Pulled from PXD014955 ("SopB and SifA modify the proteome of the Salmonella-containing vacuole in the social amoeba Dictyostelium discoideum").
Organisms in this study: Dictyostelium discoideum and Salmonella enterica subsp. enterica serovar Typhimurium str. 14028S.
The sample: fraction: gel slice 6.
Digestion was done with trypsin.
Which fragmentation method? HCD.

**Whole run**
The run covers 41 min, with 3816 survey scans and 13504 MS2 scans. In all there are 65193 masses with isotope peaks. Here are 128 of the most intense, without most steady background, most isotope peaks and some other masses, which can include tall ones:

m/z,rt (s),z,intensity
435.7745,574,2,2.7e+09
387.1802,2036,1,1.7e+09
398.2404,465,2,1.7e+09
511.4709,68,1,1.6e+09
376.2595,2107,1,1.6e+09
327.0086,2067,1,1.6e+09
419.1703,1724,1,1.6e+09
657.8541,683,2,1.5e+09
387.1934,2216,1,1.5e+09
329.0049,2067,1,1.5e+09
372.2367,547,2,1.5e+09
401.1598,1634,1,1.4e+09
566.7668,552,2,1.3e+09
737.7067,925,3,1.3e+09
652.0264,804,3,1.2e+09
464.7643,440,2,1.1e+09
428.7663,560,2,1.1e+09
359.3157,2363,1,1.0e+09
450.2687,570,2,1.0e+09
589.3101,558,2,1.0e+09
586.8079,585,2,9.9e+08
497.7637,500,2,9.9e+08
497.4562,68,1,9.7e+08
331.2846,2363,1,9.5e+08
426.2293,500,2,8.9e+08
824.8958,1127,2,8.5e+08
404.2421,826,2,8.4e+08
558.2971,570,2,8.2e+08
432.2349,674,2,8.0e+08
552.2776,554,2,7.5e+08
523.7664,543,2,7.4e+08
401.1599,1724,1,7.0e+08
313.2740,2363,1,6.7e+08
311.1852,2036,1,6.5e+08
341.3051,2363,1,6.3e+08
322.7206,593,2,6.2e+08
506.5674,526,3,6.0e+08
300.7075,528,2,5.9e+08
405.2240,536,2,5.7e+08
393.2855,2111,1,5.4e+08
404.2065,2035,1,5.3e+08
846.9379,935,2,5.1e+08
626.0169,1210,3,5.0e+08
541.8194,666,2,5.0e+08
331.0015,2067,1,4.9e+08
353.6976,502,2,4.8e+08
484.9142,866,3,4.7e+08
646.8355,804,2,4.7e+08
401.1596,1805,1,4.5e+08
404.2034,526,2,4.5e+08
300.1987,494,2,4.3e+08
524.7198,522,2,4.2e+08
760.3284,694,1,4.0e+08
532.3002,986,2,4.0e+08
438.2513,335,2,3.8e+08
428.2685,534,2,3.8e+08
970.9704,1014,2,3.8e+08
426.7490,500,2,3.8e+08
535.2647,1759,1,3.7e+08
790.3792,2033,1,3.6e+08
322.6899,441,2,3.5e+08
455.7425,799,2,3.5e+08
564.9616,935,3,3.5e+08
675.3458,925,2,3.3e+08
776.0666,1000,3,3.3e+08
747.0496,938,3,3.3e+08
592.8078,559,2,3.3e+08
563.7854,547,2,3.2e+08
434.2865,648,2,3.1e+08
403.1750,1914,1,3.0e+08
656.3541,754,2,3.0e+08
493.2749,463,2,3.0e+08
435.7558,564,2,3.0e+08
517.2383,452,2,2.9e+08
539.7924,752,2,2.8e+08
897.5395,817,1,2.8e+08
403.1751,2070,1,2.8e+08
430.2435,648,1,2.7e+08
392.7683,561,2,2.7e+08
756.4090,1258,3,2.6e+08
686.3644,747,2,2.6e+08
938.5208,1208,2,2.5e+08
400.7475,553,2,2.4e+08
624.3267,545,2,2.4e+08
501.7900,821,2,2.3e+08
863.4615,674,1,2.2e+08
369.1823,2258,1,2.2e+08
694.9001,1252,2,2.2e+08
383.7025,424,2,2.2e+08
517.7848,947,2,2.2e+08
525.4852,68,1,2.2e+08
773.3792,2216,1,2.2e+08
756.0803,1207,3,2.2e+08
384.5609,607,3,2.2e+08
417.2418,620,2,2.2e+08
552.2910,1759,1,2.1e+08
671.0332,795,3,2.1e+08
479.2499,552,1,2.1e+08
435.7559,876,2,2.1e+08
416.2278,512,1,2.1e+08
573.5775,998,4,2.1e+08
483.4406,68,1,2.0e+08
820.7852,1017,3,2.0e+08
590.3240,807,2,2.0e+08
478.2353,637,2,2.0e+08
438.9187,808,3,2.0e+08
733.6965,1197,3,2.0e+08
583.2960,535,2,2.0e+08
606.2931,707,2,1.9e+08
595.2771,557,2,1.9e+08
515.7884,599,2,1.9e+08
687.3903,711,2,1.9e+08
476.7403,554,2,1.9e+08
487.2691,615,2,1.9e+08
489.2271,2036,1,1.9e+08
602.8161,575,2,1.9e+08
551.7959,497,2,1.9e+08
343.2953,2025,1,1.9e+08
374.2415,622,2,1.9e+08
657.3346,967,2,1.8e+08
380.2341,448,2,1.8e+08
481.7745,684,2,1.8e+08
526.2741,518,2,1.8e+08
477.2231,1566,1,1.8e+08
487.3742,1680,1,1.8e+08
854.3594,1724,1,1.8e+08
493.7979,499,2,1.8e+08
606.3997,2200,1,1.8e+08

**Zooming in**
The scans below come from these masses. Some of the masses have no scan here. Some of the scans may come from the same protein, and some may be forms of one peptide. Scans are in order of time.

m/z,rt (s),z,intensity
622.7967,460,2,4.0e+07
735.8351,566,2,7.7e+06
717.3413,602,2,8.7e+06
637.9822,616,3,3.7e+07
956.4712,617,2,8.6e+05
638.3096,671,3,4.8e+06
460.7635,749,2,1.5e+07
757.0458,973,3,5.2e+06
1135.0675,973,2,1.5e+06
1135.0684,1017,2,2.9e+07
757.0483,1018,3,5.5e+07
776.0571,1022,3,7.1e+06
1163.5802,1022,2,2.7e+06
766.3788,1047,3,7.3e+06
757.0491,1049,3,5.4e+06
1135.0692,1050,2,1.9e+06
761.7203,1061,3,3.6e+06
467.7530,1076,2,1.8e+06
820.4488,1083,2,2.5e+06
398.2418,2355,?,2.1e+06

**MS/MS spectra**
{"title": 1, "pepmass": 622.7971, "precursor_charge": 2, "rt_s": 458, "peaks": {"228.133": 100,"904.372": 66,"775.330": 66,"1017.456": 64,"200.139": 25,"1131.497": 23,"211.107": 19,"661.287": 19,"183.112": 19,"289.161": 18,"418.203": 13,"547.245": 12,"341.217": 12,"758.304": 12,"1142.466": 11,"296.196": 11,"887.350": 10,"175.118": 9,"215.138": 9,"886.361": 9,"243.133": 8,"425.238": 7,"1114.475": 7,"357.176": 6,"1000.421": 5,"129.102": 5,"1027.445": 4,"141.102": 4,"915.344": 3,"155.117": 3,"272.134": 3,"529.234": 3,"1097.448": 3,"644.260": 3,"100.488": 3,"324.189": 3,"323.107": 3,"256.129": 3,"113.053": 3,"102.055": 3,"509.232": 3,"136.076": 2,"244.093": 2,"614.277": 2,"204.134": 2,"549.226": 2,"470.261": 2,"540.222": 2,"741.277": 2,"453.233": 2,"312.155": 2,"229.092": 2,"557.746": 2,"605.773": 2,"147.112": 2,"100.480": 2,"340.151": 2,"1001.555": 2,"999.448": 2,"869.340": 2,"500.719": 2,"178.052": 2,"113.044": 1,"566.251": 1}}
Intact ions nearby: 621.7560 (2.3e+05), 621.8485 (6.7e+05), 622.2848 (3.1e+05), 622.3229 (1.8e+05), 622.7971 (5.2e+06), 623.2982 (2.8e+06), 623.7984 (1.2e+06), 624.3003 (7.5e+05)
Fragment ions:
immonium E 102.055
y1 175.118
a2 200.139
b2-NH3 211.107
internal LE-CO 215.138
b2 228.133
internal NN 229.092
internal LE 243.133
internal EN 244.093
y2-NH3 272.134
y2 289.161
b3-NH3 324.189
b3 341.217
internal NLE 357.176
y3 418.203
b4-NH3 453.233
b4 470.261
y8-NH3^2 500.719
y8^2 509.232
y4-H2O 529.234
y4 547.245
y9^2 566.251
prec-NH3^2 614.277
y5-NH3 644.260
y5 661.287
y6-NH3 758.304
y6 775.330
y7-H2O 886.361
y7-NH3 887.350
y7 904.372
y8-H2O 999.448
y8-NH3 1000.421
y8 1017.456
y9-NH3 1114.475
y9 1131.497
Proposed peptide: INLENNEENR
Chance of being right: 99%

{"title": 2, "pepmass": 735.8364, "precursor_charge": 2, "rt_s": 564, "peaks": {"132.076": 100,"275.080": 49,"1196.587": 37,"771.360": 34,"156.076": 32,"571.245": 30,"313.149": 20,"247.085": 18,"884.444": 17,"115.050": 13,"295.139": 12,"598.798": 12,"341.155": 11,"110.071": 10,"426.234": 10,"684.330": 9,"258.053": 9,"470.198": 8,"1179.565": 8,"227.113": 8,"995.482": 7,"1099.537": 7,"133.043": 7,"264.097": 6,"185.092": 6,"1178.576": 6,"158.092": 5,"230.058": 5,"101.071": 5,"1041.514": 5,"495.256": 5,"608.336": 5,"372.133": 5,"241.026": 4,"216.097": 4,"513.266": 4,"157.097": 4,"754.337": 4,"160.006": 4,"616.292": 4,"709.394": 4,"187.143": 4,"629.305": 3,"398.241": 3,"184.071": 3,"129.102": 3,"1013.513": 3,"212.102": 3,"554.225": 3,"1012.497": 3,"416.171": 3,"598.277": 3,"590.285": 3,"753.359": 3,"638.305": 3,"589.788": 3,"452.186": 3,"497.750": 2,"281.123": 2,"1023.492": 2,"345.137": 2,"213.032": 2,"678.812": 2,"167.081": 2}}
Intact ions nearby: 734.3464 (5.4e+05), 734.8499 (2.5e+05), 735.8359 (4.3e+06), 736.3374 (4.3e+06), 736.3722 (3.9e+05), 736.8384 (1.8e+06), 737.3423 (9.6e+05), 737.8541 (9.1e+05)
Fragment ions:
immonium Q 101.071
immonium H 110.071
immonium C(cam) 133.043
y1 156.076
internal PS-CO 157.097
internal PS-H2O 167.081
internal PS 185.092
internal SQ 216.097
y2 227.113
a2 247.085
b2-NH3 258.053
b2 275.080
internal PSQ-H2O 295.139
internal PSQ 313.149
y3 341.155
internal TEN 345.137
b3 372.133
internal PSQL 426.234
y4-H2O 452.186
y4 470.198
y9-H2O^2 497.750
internal PSQLS 513.266
y5 571.245
y11-H2O^2 589.788
y11-NH3^2 590.285
y11^2 598.798
y12^2 678.812
y6 684.330
y7-NH3 754.337
y7 771.360
y8 884.444
y9-NH3 995.482
y9 1012.497
y10 1099.537
y11-H2O 1178.576
y11-NH3 1179.565
y11 1196.587
Proposed peptide: NC(cam)PSQLSITENAH
Chance of being right: 99%

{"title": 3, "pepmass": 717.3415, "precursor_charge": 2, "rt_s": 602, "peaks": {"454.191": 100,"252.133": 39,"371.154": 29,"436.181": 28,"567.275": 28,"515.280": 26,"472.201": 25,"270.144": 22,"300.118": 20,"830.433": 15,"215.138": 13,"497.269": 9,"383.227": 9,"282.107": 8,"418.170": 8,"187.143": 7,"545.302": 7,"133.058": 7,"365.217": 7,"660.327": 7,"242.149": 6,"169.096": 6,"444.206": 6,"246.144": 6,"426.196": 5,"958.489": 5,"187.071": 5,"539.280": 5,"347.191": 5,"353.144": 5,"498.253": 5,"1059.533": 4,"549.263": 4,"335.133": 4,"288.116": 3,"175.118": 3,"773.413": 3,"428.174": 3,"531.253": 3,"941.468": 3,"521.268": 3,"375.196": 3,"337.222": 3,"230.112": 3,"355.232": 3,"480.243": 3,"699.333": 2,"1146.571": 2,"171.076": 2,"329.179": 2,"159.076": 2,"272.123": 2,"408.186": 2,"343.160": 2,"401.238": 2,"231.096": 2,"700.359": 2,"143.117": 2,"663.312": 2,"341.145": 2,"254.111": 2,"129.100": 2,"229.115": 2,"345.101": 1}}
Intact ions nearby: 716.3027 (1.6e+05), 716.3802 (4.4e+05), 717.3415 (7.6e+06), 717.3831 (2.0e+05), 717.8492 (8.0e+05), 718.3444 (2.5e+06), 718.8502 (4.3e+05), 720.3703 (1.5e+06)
Fragment ions:
a2 159.076
y1 175.118
b2 187.071
b3 288.116
y3 375.196
y10-H2O^2 521.268
y5 545.302
y6 660.327
y7 773.413
y8 830.433
y9-NH3 941.468
y9 958.489
y10 1059.533
y11 1146.571
Proposed peptide: GETSTQGLDGLAER
Chance of being right: 90%

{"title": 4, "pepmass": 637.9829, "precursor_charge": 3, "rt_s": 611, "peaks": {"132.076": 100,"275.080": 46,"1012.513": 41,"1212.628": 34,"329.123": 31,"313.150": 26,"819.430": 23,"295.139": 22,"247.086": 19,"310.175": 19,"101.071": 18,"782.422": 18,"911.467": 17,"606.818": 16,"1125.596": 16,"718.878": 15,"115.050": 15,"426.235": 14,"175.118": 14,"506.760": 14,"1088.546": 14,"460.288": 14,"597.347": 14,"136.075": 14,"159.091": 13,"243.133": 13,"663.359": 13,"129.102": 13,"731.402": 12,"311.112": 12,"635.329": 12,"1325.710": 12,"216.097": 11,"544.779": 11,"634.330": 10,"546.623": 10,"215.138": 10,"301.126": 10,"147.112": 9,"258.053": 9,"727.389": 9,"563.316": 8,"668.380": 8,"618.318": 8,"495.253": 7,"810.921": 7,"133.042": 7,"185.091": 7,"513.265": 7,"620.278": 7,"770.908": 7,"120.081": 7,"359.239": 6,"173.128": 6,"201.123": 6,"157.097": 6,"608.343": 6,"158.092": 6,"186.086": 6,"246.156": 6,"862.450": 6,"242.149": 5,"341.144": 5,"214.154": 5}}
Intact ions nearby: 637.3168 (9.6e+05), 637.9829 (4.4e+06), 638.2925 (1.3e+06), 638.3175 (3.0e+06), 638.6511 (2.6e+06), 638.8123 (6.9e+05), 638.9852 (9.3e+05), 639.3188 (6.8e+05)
Against scan 2, the neutral mass is about 441.27 Da heavier. Recurring here: scan 2's b2. Moved by the same mass: that scan's y1 to 597.347 (y5 here), y2 to 668.380 (y6 here), y3 to 782.422 (y7 here), y4 to 911.467 (y8 here), y5 to 1012.513 (y9 here).
Fragment ions:
immonium Q 101.071
immonium C(cam) 133.042
internal PS-CO 157.097
y1-NH3 158.092
internal LS-CO 173.128
y1 175.118
internal PS 185.091
internal NA 186.086
internal LS 201.123
internal QL-CO 214.154
internal IT 215.138
internal SQ 216.097
internal QL 242.149
y2 246.156
a2 247.086
b2-NH3 258.053
b2 275.080
internal PSQ-H2O 295.139
internal PSQ 313.150
y3 359.239
internal PSQL 426.235
y4 460.288
y9^2 506.760
internal PSQLS 513.265
y15^3 546.623
y5 597.347
y11^2 606.818
y12^2 663.359
y6 668.380
y13-NH3^2 718.878
y13^2 727.389
y14^2 770.908
y7 782.422
y15-NH3^2 810.921
y15^2 819.430
y8 911.467
y9 1012.513
y10 1125.596
y11 1212.628
y12 1325.710
Proposed peptide: NC(cam)PSQLSITENAHTLAR
Chance of being right: 99%

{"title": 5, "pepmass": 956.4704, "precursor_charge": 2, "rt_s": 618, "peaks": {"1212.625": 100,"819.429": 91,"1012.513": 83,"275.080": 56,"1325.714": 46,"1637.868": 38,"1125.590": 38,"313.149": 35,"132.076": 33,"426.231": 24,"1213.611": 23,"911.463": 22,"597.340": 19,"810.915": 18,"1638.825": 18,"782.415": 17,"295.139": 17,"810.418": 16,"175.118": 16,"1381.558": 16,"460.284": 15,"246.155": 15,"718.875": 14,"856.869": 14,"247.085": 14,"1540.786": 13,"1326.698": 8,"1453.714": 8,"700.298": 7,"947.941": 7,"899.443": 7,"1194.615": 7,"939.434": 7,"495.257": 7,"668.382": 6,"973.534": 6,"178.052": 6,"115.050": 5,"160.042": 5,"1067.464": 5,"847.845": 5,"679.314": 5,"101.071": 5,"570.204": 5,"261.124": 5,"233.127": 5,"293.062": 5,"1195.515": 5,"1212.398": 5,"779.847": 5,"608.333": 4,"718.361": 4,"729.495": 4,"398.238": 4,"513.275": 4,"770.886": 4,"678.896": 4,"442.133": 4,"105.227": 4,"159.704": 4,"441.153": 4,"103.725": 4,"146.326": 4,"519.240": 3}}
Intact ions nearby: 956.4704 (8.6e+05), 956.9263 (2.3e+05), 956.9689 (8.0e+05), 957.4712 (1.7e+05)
Same neutral mass as scan 4, in a different charge state and at about the same time. Shared peaks include that scan's y6, y7, y8, y9, y10, y11, y12 and y15^2.
Fragment ions:
immonium Q 101.071
y1 175.118
y2 246.155
a2 247.085
b2 275.080
internal PSQ-H2O 295.139
internal PSQ 313.149
internal PSQL 426.231
b4-H2O 441.153
b4-NH3 442.133
y4 460.284
b5-NH3 570.204
y5 597.340
y6 668.382
b6 700.298
y13-NH3^2 718.875
y7 782.415
y15-H2O^2 810.418
y15-NH3^2 810.915
y15^2 819.429
y16^2 899.443
y8 911.463
prec-NH3^2 947.941
y9 1012.513
y10 1125.590
y11-H2O 1194.615
y11 1212.625
y12 1325.714
y14 1540.786
y15 1637.868
Proposed peptide: NC(cam)PSQLSITENAHTLAR
Chance of being right: 99%

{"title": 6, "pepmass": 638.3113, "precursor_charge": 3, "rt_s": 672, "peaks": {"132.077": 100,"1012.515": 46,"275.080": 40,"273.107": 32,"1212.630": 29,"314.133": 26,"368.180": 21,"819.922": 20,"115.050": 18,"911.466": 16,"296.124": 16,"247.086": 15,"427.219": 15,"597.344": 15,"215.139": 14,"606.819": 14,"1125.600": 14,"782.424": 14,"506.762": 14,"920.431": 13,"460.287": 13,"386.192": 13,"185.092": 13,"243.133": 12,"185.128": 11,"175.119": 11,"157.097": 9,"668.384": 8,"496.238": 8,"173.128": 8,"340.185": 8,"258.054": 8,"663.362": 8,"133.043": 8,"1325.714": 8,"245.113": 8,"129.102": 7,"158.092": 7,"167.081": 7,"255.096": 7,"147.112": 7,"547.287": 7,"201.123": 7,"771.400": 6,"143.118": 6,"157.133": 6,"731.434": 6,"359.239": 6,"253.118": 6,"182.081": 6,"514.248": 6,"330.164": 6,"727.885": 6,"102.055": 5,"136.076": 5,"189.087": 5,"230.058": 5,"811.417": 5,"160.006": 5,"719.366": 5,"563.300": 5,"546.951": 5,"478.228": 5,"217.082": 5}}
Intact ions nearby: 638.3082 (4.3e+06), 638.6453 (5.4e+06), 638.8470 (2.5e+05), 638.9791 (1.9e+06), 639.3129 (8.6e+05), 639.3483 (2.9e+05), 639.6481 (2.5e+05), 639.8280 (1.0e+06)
Against scan 4, this peptide measures about 0.99 Da heavier. Recurring here: scan 4's y8, y9, y9^2, y10, y11, y11^2, y12 and y12^2. Shifted by that mass, divided by the ion's charge: scan 4's y13^2 to 727.885, y14^2 to 771.400, y15^2 to 819.922, y15^3 to 546.951.
Fragment ions:
immonium E 102.055
immonium C(cam) 133.043
internal PS-CO 157.097
internal LA-CO 157.133
y1-NH3 158.092
internal PS-H2O 167.081
internal LS-CO 173.128
y1 175.119
internal PS 185.092
internal LA 185.128
internal SQ(deam)-CO 189.087
internal LS 201.123
internal IT 215.139
internal SQ(deam) 217.082
internal Q(deam)L 243.133
a2 247.086
b2-NH3 258.054
b2 275.080
internal PSQ(deam)-H2O 296.124
internal PSQ(deam) 314.133
internal SQ(deam)L 330.164
y3 359.239
internal PSQ(deam)L 427.219
y4 460.287
y9^2 506.762
internal PSQ(deam)LS 514.248
y15^3 546.951
y15^3 M+1 547.287
y10^2 563.300
y5 597.344
y11^2 606.819
y12^2 663.362
y6 668.384
y13-NH3^2 719.366
y13^2 727.885
y14^2 771.400
y7 782.424
y15-NH3^2 811.417
y15^2 819.922
y8 911.466
y9 1012.515
y10 1125.600
y11 1212.630
y12 1325.714
Proposed peptide: NC(cam)PSQ(deam)LSITENAHTLAR
Chance of being right: 99%

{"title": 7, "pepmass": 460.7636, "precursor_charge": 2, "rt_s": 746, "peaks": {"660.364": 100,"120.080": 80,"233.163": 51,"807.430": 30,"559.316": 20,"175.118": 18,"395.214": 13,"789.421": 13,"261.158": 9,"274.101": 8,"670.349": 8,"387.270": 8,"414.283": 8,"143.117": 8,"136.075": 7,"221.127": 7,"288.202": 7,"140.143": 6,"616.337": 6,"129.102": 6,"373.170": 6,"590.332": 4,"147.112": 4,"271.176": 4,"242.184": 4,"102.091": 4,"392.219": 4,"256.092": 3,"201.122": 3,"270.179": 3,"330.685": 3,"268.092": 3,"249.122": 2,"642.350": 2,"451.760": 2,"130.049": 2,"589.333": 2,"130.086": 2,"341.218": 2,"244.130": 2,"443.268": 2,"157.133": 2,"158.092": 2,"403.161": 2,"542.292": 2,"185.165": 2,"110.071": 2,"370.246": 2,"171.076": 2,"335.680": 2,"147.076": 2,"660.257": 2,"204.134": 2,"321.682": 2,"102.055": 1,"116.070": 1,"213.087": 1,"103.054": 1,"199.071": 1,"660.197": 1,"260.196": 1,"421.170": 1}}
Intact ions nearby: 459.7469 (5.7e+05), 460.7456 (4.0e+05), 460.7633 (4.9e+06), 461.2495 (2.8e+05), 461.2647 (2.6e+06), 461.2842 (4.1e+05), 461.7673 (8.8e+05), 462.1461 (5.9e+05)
Fragment ions:
immonium F 120.080
y1-NH3 158.092
y1 175.118
internal FT-CO 221.127
a2 233.163
internal FT 249.122
internal TD(cam)-H2O 256.092
b2 261.158
y2-NH3 271.176
internal TD(cam) 274.101
y2 288.202
y5-H2O^2 321.682
y5^2 330.685
y3-NH3 370.246
internal TD(cam)V 373.170
y3 387.270
y6-H2O^2 395.214
internal FTD(cam)-H2O 403.161
internal FTD(cam) 421.170
prec-H2O^2 451.760
y4-NH3 542.292
y4 559.316
y5-H2O 642.350
y5 660.364
y6-H2O 789.421
y6 807.430
Proposed peptide: LFTD(cam)VLR
Chance of being right: 90%

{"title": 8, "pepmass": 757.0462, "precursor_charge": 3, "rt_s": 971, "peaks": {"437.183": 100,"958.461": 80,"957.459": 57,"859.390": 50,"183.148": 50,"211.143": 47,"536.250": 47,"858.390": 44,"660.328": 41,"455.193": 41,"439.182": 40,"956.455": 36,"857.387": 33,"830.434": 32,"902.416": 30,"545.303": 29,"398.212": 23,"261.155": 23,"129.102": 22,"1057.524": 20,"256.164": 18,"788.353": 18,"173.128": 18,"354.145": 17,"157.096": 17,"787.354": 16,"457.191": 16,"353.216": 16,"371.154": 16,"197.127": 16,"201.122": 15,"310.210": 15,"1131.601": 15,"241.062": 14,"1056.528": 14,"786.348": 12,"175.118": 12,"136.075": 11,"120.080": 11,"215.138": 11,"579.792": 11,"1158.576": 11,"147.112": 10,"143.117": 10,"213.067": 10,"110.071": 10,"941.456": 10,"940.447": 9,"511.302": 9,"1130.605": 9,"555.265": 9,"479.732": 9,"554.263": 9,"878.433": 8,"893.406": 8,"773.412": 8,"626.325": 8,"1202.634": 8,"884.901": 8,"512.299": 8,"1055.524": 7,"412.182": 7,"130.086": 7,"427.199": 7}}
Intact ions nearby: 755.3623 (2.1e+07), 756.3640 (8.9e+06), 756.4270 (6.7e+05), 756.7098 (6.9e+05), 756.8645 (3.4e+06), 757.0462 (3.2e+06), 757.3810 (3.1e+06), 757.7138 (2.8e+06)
Compared with scan 3, this peptide measures about 835.45 Da heavier. The peaks in common include that scan's y1, y5, y6, y7 and y8.
Fragment ions:
a2 129.102
b2 157.096
y1 175.118
b3 256.164
b4 353.216
y5 545.303
y6 660.328
y7 773.412
y8 830.434
y18-H2O^2 893.406
y18^2 902.416
y9-NH3 941.456
Proposed peptide: GVVPIPGTDGETSTQGLDGLAER
Chance of being right: 90%

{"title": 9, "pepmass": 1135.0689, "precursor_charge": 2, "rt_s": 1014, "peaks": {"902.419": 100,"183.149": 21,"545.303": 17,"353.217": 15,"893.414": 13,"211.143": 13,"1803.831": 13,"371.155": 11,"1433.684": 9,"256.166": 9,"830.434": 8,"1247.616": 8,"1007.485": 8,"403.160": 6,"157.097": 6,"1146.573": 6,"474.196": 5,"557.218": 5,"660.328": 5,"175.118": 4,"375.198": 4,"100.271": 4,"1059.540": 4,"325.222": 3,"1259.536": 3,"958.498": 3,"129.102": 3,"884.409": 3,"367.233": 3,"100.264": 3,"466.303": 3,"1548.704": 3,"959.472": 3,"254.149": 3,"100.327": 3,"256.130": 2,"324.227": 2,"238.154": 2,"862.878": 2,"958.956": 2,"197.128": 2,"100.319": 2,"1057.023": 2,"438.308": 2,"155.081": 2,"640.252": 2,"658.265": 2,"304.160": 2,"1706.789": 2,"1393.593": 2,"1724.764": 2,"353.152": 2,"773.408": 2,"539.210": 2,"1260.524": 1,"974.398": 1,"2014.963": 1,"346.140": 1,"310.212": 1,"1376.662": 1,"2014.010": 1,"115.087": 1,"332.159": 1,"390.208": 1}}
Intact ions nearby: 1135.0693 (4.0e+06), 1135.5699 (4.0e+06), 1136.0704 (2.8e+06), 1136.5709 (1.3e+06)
The same neutral mass as scan 8, at another charge. The peaks in common include scan 8's b3, b4, y1, y5, y6, y7, y8 and y18^2.
Fragment ions:
a2 129.102
internal PG 155.081
b2 157.097
y1 175.118
internal PI-CO 183.149
internal VP 197.128
internal PI 211.143
b3-H2O 238.154
internal PGT 256.130
b3 256.166
y2 304.160
internal VPI 310.212
a4 325.222
b4 353.217
internal PGTD 371.155
y3 375.198
a5 438.308
b5 466.303
y5 545.303
internal PGTDGE 557.218
y6 660.328
y7 773.408
y8 830.434
y18-H2O^2 893.414
y18^2 902.419
y9 958.498
y19^2 958.956
y20^2 1007.485
y21^2 1057.023
y10 1059.540
y11 1146.573
y12 1247.616
y13 1376.662
y14 1433.684
y15 1548.704
y17 1706.789
y18 1803.831
Proposed peptide: GVVPIPGTDGETSTQGLDGLAER
Chance of being right: 99%

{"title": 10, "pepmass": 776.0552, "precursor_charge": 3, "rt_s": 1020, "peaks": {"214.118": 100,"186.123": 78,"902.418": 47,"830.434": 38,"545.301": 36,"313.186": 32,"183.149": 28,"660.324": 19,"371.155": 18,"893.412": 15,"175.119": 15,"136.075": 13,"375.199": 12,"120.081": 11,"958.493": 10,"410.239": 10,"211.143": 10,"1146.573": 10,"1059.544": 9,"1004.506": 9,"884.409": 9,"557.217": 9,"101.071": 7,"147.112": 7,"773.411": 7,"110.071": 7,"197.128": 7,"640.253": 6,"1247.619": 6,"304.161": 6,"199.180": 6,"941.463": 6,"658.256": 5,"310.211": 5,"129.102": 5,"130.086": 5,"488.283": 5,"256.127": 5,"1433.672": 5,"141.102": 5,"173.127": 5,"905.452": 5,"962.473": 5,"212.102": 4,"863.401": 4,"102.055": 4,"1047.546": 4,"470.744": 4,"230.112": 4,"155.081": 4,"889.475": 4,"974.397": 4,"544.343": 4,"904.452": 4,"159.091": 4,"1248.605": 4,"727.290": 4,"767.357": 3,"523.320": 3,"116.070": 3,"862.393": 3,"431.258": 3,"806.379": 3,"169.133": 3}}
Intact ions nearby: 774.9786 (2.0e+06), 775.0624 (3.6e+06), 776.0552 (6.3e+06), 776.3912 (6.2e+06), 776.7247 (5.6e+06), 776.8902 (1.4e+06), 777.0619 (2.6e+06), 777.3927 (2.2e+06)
Compared with scan 9, the neutral mass is about 57.02 Da heavier. Shared peaks include scan 9's y7, y8, y9, y10, y11, y12, y14 and y18^2. Shifted by that mass: that scan's b2 to 214.118, b3 to 313.186, b4 to 410.239, b5 to 523.320.
Fragment ions:
immonium Q 101.071
immonium E 102.055
internal PG 155.081
internal VP-CO 169.133
y1 175.119
internal PI-CO 183.149
a2 186.123
internal VP 197.128
internal PI 211.143
internal TQ-H2O 212.102
b2 214.118
internal TQ 230.112
internal PGT 256.127
y2 304.161
internal VPI 310.211
b3 313.186
internal PGTD 371.155
y3 375.199
b4 410.239
y9-H2O^2 470.744
y4 488.283
b5 523.320
y5 545.301
internal PGTDGE 557.217
y6 660.324
y7 773.411
y8 830.434
y18-H2O^2 893.412
y18^2 902.418
y9-NH3 941.463
y9 958.493
y10 1059.544
y11 1146.573
y12 1247.619
y14 1433.672
Proposed peptide: (cam)-GVVPIPGTDGETSTQGLDGLAER
Chance of being right: 70%

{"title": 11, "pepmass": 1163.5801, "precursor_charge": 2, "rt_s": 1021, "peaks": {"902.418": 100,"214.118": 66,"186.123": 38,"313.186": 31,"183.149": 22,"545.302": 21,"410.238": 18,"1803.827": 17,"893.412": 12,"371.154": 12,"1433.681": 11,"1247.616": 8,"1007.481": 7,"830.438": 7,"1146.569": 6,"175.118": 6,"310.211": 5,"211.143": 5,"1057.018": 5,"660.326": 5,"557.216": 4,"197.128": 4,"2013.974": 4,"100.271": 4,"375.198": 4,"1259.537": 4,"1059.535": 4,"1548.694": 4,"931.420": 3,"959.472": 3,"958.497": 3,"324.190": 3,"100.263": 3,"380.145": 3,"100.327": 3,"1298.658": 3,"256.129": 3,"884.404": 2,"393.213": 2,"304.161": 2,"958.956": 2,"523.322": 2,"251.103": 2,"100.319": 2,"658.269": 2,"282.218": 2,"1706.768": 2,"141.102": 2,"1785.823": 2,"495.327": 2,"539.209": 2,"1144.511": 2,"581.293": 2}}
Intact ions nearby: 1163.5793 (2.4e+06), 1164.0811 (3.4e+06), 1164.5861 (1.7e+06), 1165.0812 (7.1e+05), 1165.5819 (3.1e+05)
Against scan 9, the neutral mass is about 57.02 Da heavier. The peaks in common include that scan's y14, y15, y17, y18, y18^2, y19^2, y20^2 and y21^2. Moved by the same mass: that scan's b2 to 214.118, b3 to 313.186, b4 to 410.238, b5 to 523.322.
Fragment ions:
y1 175.118
internal PI-CO 183.149
a2 186.123
internal VP 197.128
internal PI 211.143
b2 214.118
internal PGT 256.129
y2 304.161
internal VPI 310.211
b3 313.186
internal PGTD 371.154
y3 375.198
b4 410.238
a5 495.327
b5 523.322
y5 545.302
internal PGTDGE 557.216
internal PIPGTD 581.293
y6 660.326
y8 830.438
y18-H2O^2 893.412
y18^2 902.418
y9 958.497
y19^2 958.956
y20^2 1007.481
y21^2 1057.018
y10 1059.535
y11 1146.569
y12 1247.616
y14 1433.681
y15 1548.694
y17 1706.768
y18-H2O 1785.823
y18 1803.827
y20 2013.974
Proposed peptide: (cam)-GVVPIPGTDGETSTQGLDGLAER
Chance of being right: 70%

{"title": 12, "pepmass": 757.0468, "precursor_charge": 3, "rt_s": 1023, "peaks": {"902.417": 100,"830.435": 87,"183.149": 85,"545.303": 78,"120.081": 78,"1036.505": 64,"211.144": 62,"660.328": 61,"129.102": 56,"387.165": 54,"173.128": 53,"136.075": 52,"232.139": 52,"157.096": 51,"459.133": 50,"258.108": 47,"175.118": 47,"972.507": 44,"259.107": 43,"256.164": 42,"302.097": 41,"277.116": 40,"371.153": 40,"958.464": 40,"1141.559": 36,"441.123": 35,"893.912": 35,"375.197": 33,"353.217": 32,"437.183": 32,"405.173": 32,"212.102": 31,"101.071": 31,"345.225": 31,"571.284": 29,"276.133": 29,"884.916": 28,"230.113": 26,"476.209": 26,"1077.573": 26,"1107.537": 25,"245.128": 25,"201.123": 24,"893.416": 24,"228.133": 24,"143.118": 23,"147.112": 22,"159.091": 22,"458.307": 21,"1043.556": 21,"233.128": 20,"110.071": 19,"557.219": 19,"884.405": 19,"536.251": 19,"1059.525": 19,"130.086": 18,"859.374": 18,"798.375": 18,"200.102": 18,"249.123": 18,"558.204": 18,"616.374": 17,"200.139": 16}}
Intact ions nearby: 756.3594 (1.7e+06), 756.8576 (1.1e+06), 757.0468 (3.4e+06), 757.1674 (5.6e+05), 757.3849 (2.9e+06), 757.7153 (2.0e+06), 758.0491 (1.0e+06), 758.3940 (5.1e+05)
The same precursor as scan 8. The peaks in common include that scan's b2, b3, b4, y1, y5, y6, y8 and y18^2.
Fragment ions:
immonium Q 101.071
a2 129.102
b2 157.096
y1 175.118
b3 256.164
internal DGE 302.097
b4 353.217
internal PGTD 371.153
y3 375.197
y5 545.303
internal PGTDGE 557.219
y6 660.328
y8 830.435
y18-H2O^2 893.416
y18-NH3^2 893.912
y18^2 902.417
Proposed peptide: GVVPIPGTDGETSTQGLDGLAER
Chance of being right: 90%

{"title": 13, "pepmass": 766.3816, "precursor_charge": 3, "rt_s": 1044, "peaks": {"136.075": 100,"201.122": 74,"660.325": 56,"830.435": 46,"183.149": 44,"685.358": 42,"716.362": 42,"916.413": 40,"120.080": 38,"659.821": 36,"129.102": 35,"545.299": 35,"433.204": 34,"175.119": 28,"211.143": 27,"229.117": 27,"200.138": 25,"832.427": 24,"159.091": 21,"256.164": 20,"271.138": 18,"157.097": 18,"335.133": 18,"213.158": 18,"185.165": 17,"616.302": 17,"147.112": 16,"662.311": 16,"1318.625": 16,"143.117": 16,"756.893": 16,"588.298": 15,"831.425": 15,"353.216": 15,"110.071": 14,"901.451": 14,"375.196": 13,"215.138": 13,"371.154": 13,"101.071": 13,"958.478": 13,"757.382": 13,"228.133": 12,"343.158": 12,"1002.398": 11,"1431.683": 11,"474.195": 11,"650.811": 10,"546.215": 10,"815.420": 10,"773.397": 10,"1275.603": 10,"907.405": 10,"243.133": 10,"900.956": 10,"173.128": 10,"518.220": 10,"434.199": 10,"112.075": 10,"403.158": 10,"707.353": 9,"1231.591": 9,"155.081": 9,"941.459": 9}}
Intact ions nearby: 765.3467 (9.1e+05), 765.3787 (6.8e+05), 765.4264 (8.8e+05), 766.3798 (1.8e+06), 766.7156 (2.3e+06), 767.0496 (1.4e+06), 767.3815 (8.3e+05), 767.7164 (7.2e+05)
Fragment ions:
immonium Q 101.071
a2 129.102
b2 157.097
y1 175.119
b3 256.164
internal GLDG 343.158
b4 353.216
internal PGTD 371.154
y3 375.196
y5 545.299
y6 660.325
y7 773.397
y8 830.435
y18-H2O^2 907.405
y18^2 916.413
y9-NH3 941.459
y9 958.478
y12 1275.603
Proposed peptide: GVVPIPGTDGETS(fo)TQGLDGLAER
Chance of being right: 45%
Next best: GVVPIPGTDGETST(fo)QGLDGLAER (20%); GVVPIPGTDGET(fo)STQGLDGLAER (20%)

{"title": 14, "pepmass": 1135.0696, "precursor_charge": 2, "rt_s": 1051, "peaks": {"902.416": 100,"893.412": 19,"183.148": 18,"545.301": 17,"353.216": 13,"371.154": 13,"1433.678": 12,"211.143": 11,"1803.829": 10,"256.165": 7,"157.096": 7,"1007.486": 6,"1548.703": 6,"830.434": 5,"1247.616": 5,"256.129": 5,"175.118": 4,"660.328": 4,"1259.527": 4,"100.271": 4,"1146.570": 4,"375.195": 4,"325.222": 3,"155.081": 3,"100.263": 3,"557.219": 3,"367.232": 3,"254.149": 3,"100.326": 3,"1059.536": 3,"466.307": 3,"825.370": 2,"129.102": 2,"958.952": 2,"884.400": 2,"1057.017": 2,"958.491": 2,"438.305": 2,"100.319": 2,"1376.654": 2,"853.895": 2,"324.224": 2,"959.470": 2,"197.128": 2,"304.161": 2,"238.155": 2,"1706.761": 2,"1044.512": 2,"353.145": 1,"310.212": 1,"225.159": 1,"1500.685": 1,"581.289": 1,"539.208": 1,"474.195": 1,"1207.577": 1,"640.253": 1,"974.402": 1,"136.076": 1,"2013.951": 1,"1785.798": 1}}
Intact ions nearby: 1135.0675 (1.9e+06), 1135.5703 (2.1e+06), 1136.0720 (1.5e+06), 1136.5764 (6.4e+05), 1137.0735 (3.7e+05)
The same precursor as scan 9. The peaks in common include that scan's y14, y15, y17, y18, y18^2, y19^2, y20^2 and y21^2.
Fragment ions:
a2 129.102
internal PG 155.081
b2 157.096
y1 175.118
internal PI-CO 183.148
internal VP 197.128
internal PI 211.143
b3-H2O 238.155
internal PGT 256.129
b3 256.165
y2 304.161
internal VPI 310.212
a4 325.222
b4 353.216
internal PGTD 371.154
y3 375.195
y5 545.301
internal PGTDGE 557.219
internal PIPGTD 581.289
y6 660.328
y8 830.434
y17^2 853.895
y18-H2O^2 893.412
y18^2 902.416
y9 958.491
y19^2 958.952
y20^2 1007.486
y21^2 1057.017
y10 1059.536
y11 1146.570
y12 1247.616
y13 1376.654
y14 1433.678
y15 1548.703
y17 1706.761
y18-H2O 1785.798
y18 1803.829
y20 2013.951
Proposed peptide: GVVPIPGTDGETSTQGLDGLAER
Chance of being right: 99%

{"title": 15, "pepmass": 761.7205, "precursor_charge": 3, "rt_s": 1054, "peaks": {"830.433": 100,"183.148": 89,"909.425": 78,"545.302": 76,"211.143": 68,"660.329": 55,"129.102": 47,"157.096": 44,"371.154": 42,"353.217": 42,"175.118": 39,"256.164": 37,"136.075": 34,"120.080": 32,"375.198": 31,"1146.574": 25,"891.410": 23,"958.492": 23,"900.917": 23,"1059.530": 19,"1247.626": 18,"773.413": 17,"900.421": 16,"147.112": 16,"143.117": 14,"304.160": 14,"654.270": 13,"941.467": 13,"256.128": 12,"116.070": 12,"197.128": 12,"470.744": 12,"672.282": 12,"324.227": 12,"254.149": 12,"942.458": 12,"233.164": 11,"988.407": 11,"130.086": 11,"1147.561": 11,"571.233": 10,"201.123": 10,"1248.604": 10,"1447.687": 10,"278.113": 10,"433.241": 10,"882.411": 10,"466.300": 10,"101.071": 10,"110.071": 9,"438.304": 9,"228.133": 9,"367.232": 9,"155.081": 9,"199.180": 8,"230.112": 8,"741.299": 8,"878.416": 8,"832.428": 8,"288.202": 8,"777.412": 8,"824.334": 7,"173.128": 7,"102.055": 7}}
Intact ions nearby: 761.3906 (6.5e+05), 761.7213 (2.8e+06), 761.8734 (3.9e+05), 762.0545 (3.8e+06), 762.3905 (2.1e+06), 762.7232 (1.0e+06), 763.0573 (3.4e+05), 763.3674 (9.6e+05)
Against scan 14, this peptide measures about 14.02 Da heavier. Shared peaks include scan 14's y3, y5, y6, y8, y9, y10, y11 and y12. Shifted by that mass, divided by the ion's charge: scan 14's y14 to 1447.687, y18^2 to 909.425.
Fragment ions:
immonium Q 101.071
immonium E 102.055
a2 129.102
internal PG 155.081
b2 157.096
y1 175.118
internal PI-CO 183.148
internal VP 197.128
internal PI 211.143
internal TQ 230.112
internal PGT 256.128
b3 256.164
y2 304.160
b4 353.217
internal PGTD 371.154
y3 375.198
a5 438.304
b5 466.300
y9-H2O^2 470.744
y5 545.302
internal PGTDGE(me) 571.233
y6 660.329
y7 773.413
y8 830.433
y18-H2O^2 900.421
y18-NH3^2 900.917
y18^2 909.425
y9-NH3 941.467
y9 958.492
y10 1059.530
y11 1146.574
y12 1247.626
y14 1447.687
Proposed peptide: GVVPIPGTDGE(me)TSTQGLDGLAER
Chance of being right: 85%

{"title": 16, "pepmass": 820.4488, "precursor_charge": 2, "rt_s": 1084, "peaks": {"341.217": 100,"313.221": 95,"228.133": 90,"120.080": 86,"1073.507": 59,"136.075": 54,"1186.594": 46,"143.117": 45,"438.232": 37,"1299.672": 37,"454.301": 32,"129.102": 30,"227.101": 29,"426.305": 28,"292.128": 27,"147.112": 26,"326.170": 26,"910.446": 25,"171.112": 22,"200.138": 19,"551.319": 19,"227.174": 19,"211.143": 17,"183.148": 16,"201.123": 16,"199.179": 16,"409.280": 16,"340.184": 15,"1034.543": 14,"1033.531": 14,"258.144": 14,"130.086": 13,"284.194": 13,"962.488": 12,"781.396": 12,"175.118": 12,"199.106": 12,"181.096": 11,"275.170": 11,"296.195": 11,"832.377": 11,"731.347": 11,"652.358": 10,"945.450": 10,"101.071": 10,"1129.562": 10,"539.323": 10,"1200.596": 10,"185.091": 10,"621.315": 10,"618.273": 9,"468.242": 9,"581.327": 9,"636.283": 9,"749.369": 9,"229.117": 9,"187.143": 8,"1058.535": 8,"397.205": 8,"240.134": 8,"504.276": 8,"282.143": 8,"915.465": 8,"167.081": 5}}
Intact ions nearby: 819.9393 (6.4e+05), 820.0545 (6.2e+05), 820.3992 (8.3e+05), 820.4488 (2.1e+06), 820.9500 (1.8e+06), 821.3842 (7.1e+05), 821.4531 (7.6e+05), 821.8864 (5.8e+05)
Fragment ions:
immonium Q 101.071
y1-H2O 129.102
y1-NH3 130.086
immonium Y 136.075
a2 143.117
y1 147.112
b2 171.112
internal II-CO 199.179
a3 200.138
internal II 227.174
b3 228.133
y2-NH3 258.144
y2 275.170
internal GII 284.194
internal YQ 292.128
a4 313.221
b4 341.217
a5 426.305
y3 438.232
b5 454.301
y4 551.319
y5 652.358
y7 910.446
y8 1073.507
y9 1186.594
y10 1299.672
Proposed peptide: IGGIILYEETLYQK
Chance of being right: 99%

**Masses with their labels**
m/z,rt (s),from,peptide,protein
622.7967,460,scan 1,INLENNEENR,fba
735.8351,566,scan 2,NC(cam)PSQLSITENAH,fba
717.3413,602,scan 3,GETSTQGLDGLAER,fba
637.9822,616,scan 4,NC(cam)PSQLSITENAHTLAR,fba
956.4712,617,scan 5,NC(cam)PSQLSITENAHTLAR,fba
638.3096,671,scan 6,NC(cam)PSQ(deam)LSITENAHTLAR,fba
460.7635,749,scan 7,LFTD(cam)VLR,fba
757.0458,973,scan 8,GVVPIPGTDGETSTQGLDGLAER,fba
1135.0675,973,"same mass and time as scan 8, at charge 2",GVVPIPGTDGETSTQGLDGLAER,fba
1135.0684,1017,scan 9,GVVPIPGTDGETSTQGLDGLAER,fba
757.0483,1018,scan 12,GVVPIPGTDGETSTQGLDGLAER,fba
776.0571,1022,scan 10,(cam)-GVVPIPGTDGETSTQGLDGLAER (uncertain),"fba, if the peptide is right"
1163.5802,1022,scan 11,(cam)-GVVPIPGTDGETSTQGLDGLAER (uncertain),"fba, if the peptide is right"
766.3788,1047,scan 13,GVVPIPGTDGETS(fo)TQGLDGLAER (site uncertain),fba
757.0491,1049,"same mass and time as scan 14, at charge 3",GVVPIPGTDGETSTQGLDGLAER,fba
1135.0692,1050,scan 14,GVVPIPGTDGETSTQGLDGLAER,fba
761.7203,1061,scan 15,GVVPIPGTDGE(me)TSTQGLDGLAER,fba
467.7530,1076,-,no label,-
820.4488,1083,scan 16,IGGIILYEETLYQK,fba
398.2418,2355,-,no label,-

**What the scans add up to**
- Scans 1, 2, 3, 4, 5, 6, 7, 8, 9, 12, 13, 14, 15 and 16: 7 peptides of Fructose-bisphosphate aldolase (fba, Q86A67). These scans cover residues 40-49, 67-80, 86-92, 105-127 and 152-168 of its 357 residues. Scans 10 and 11 may belong here too.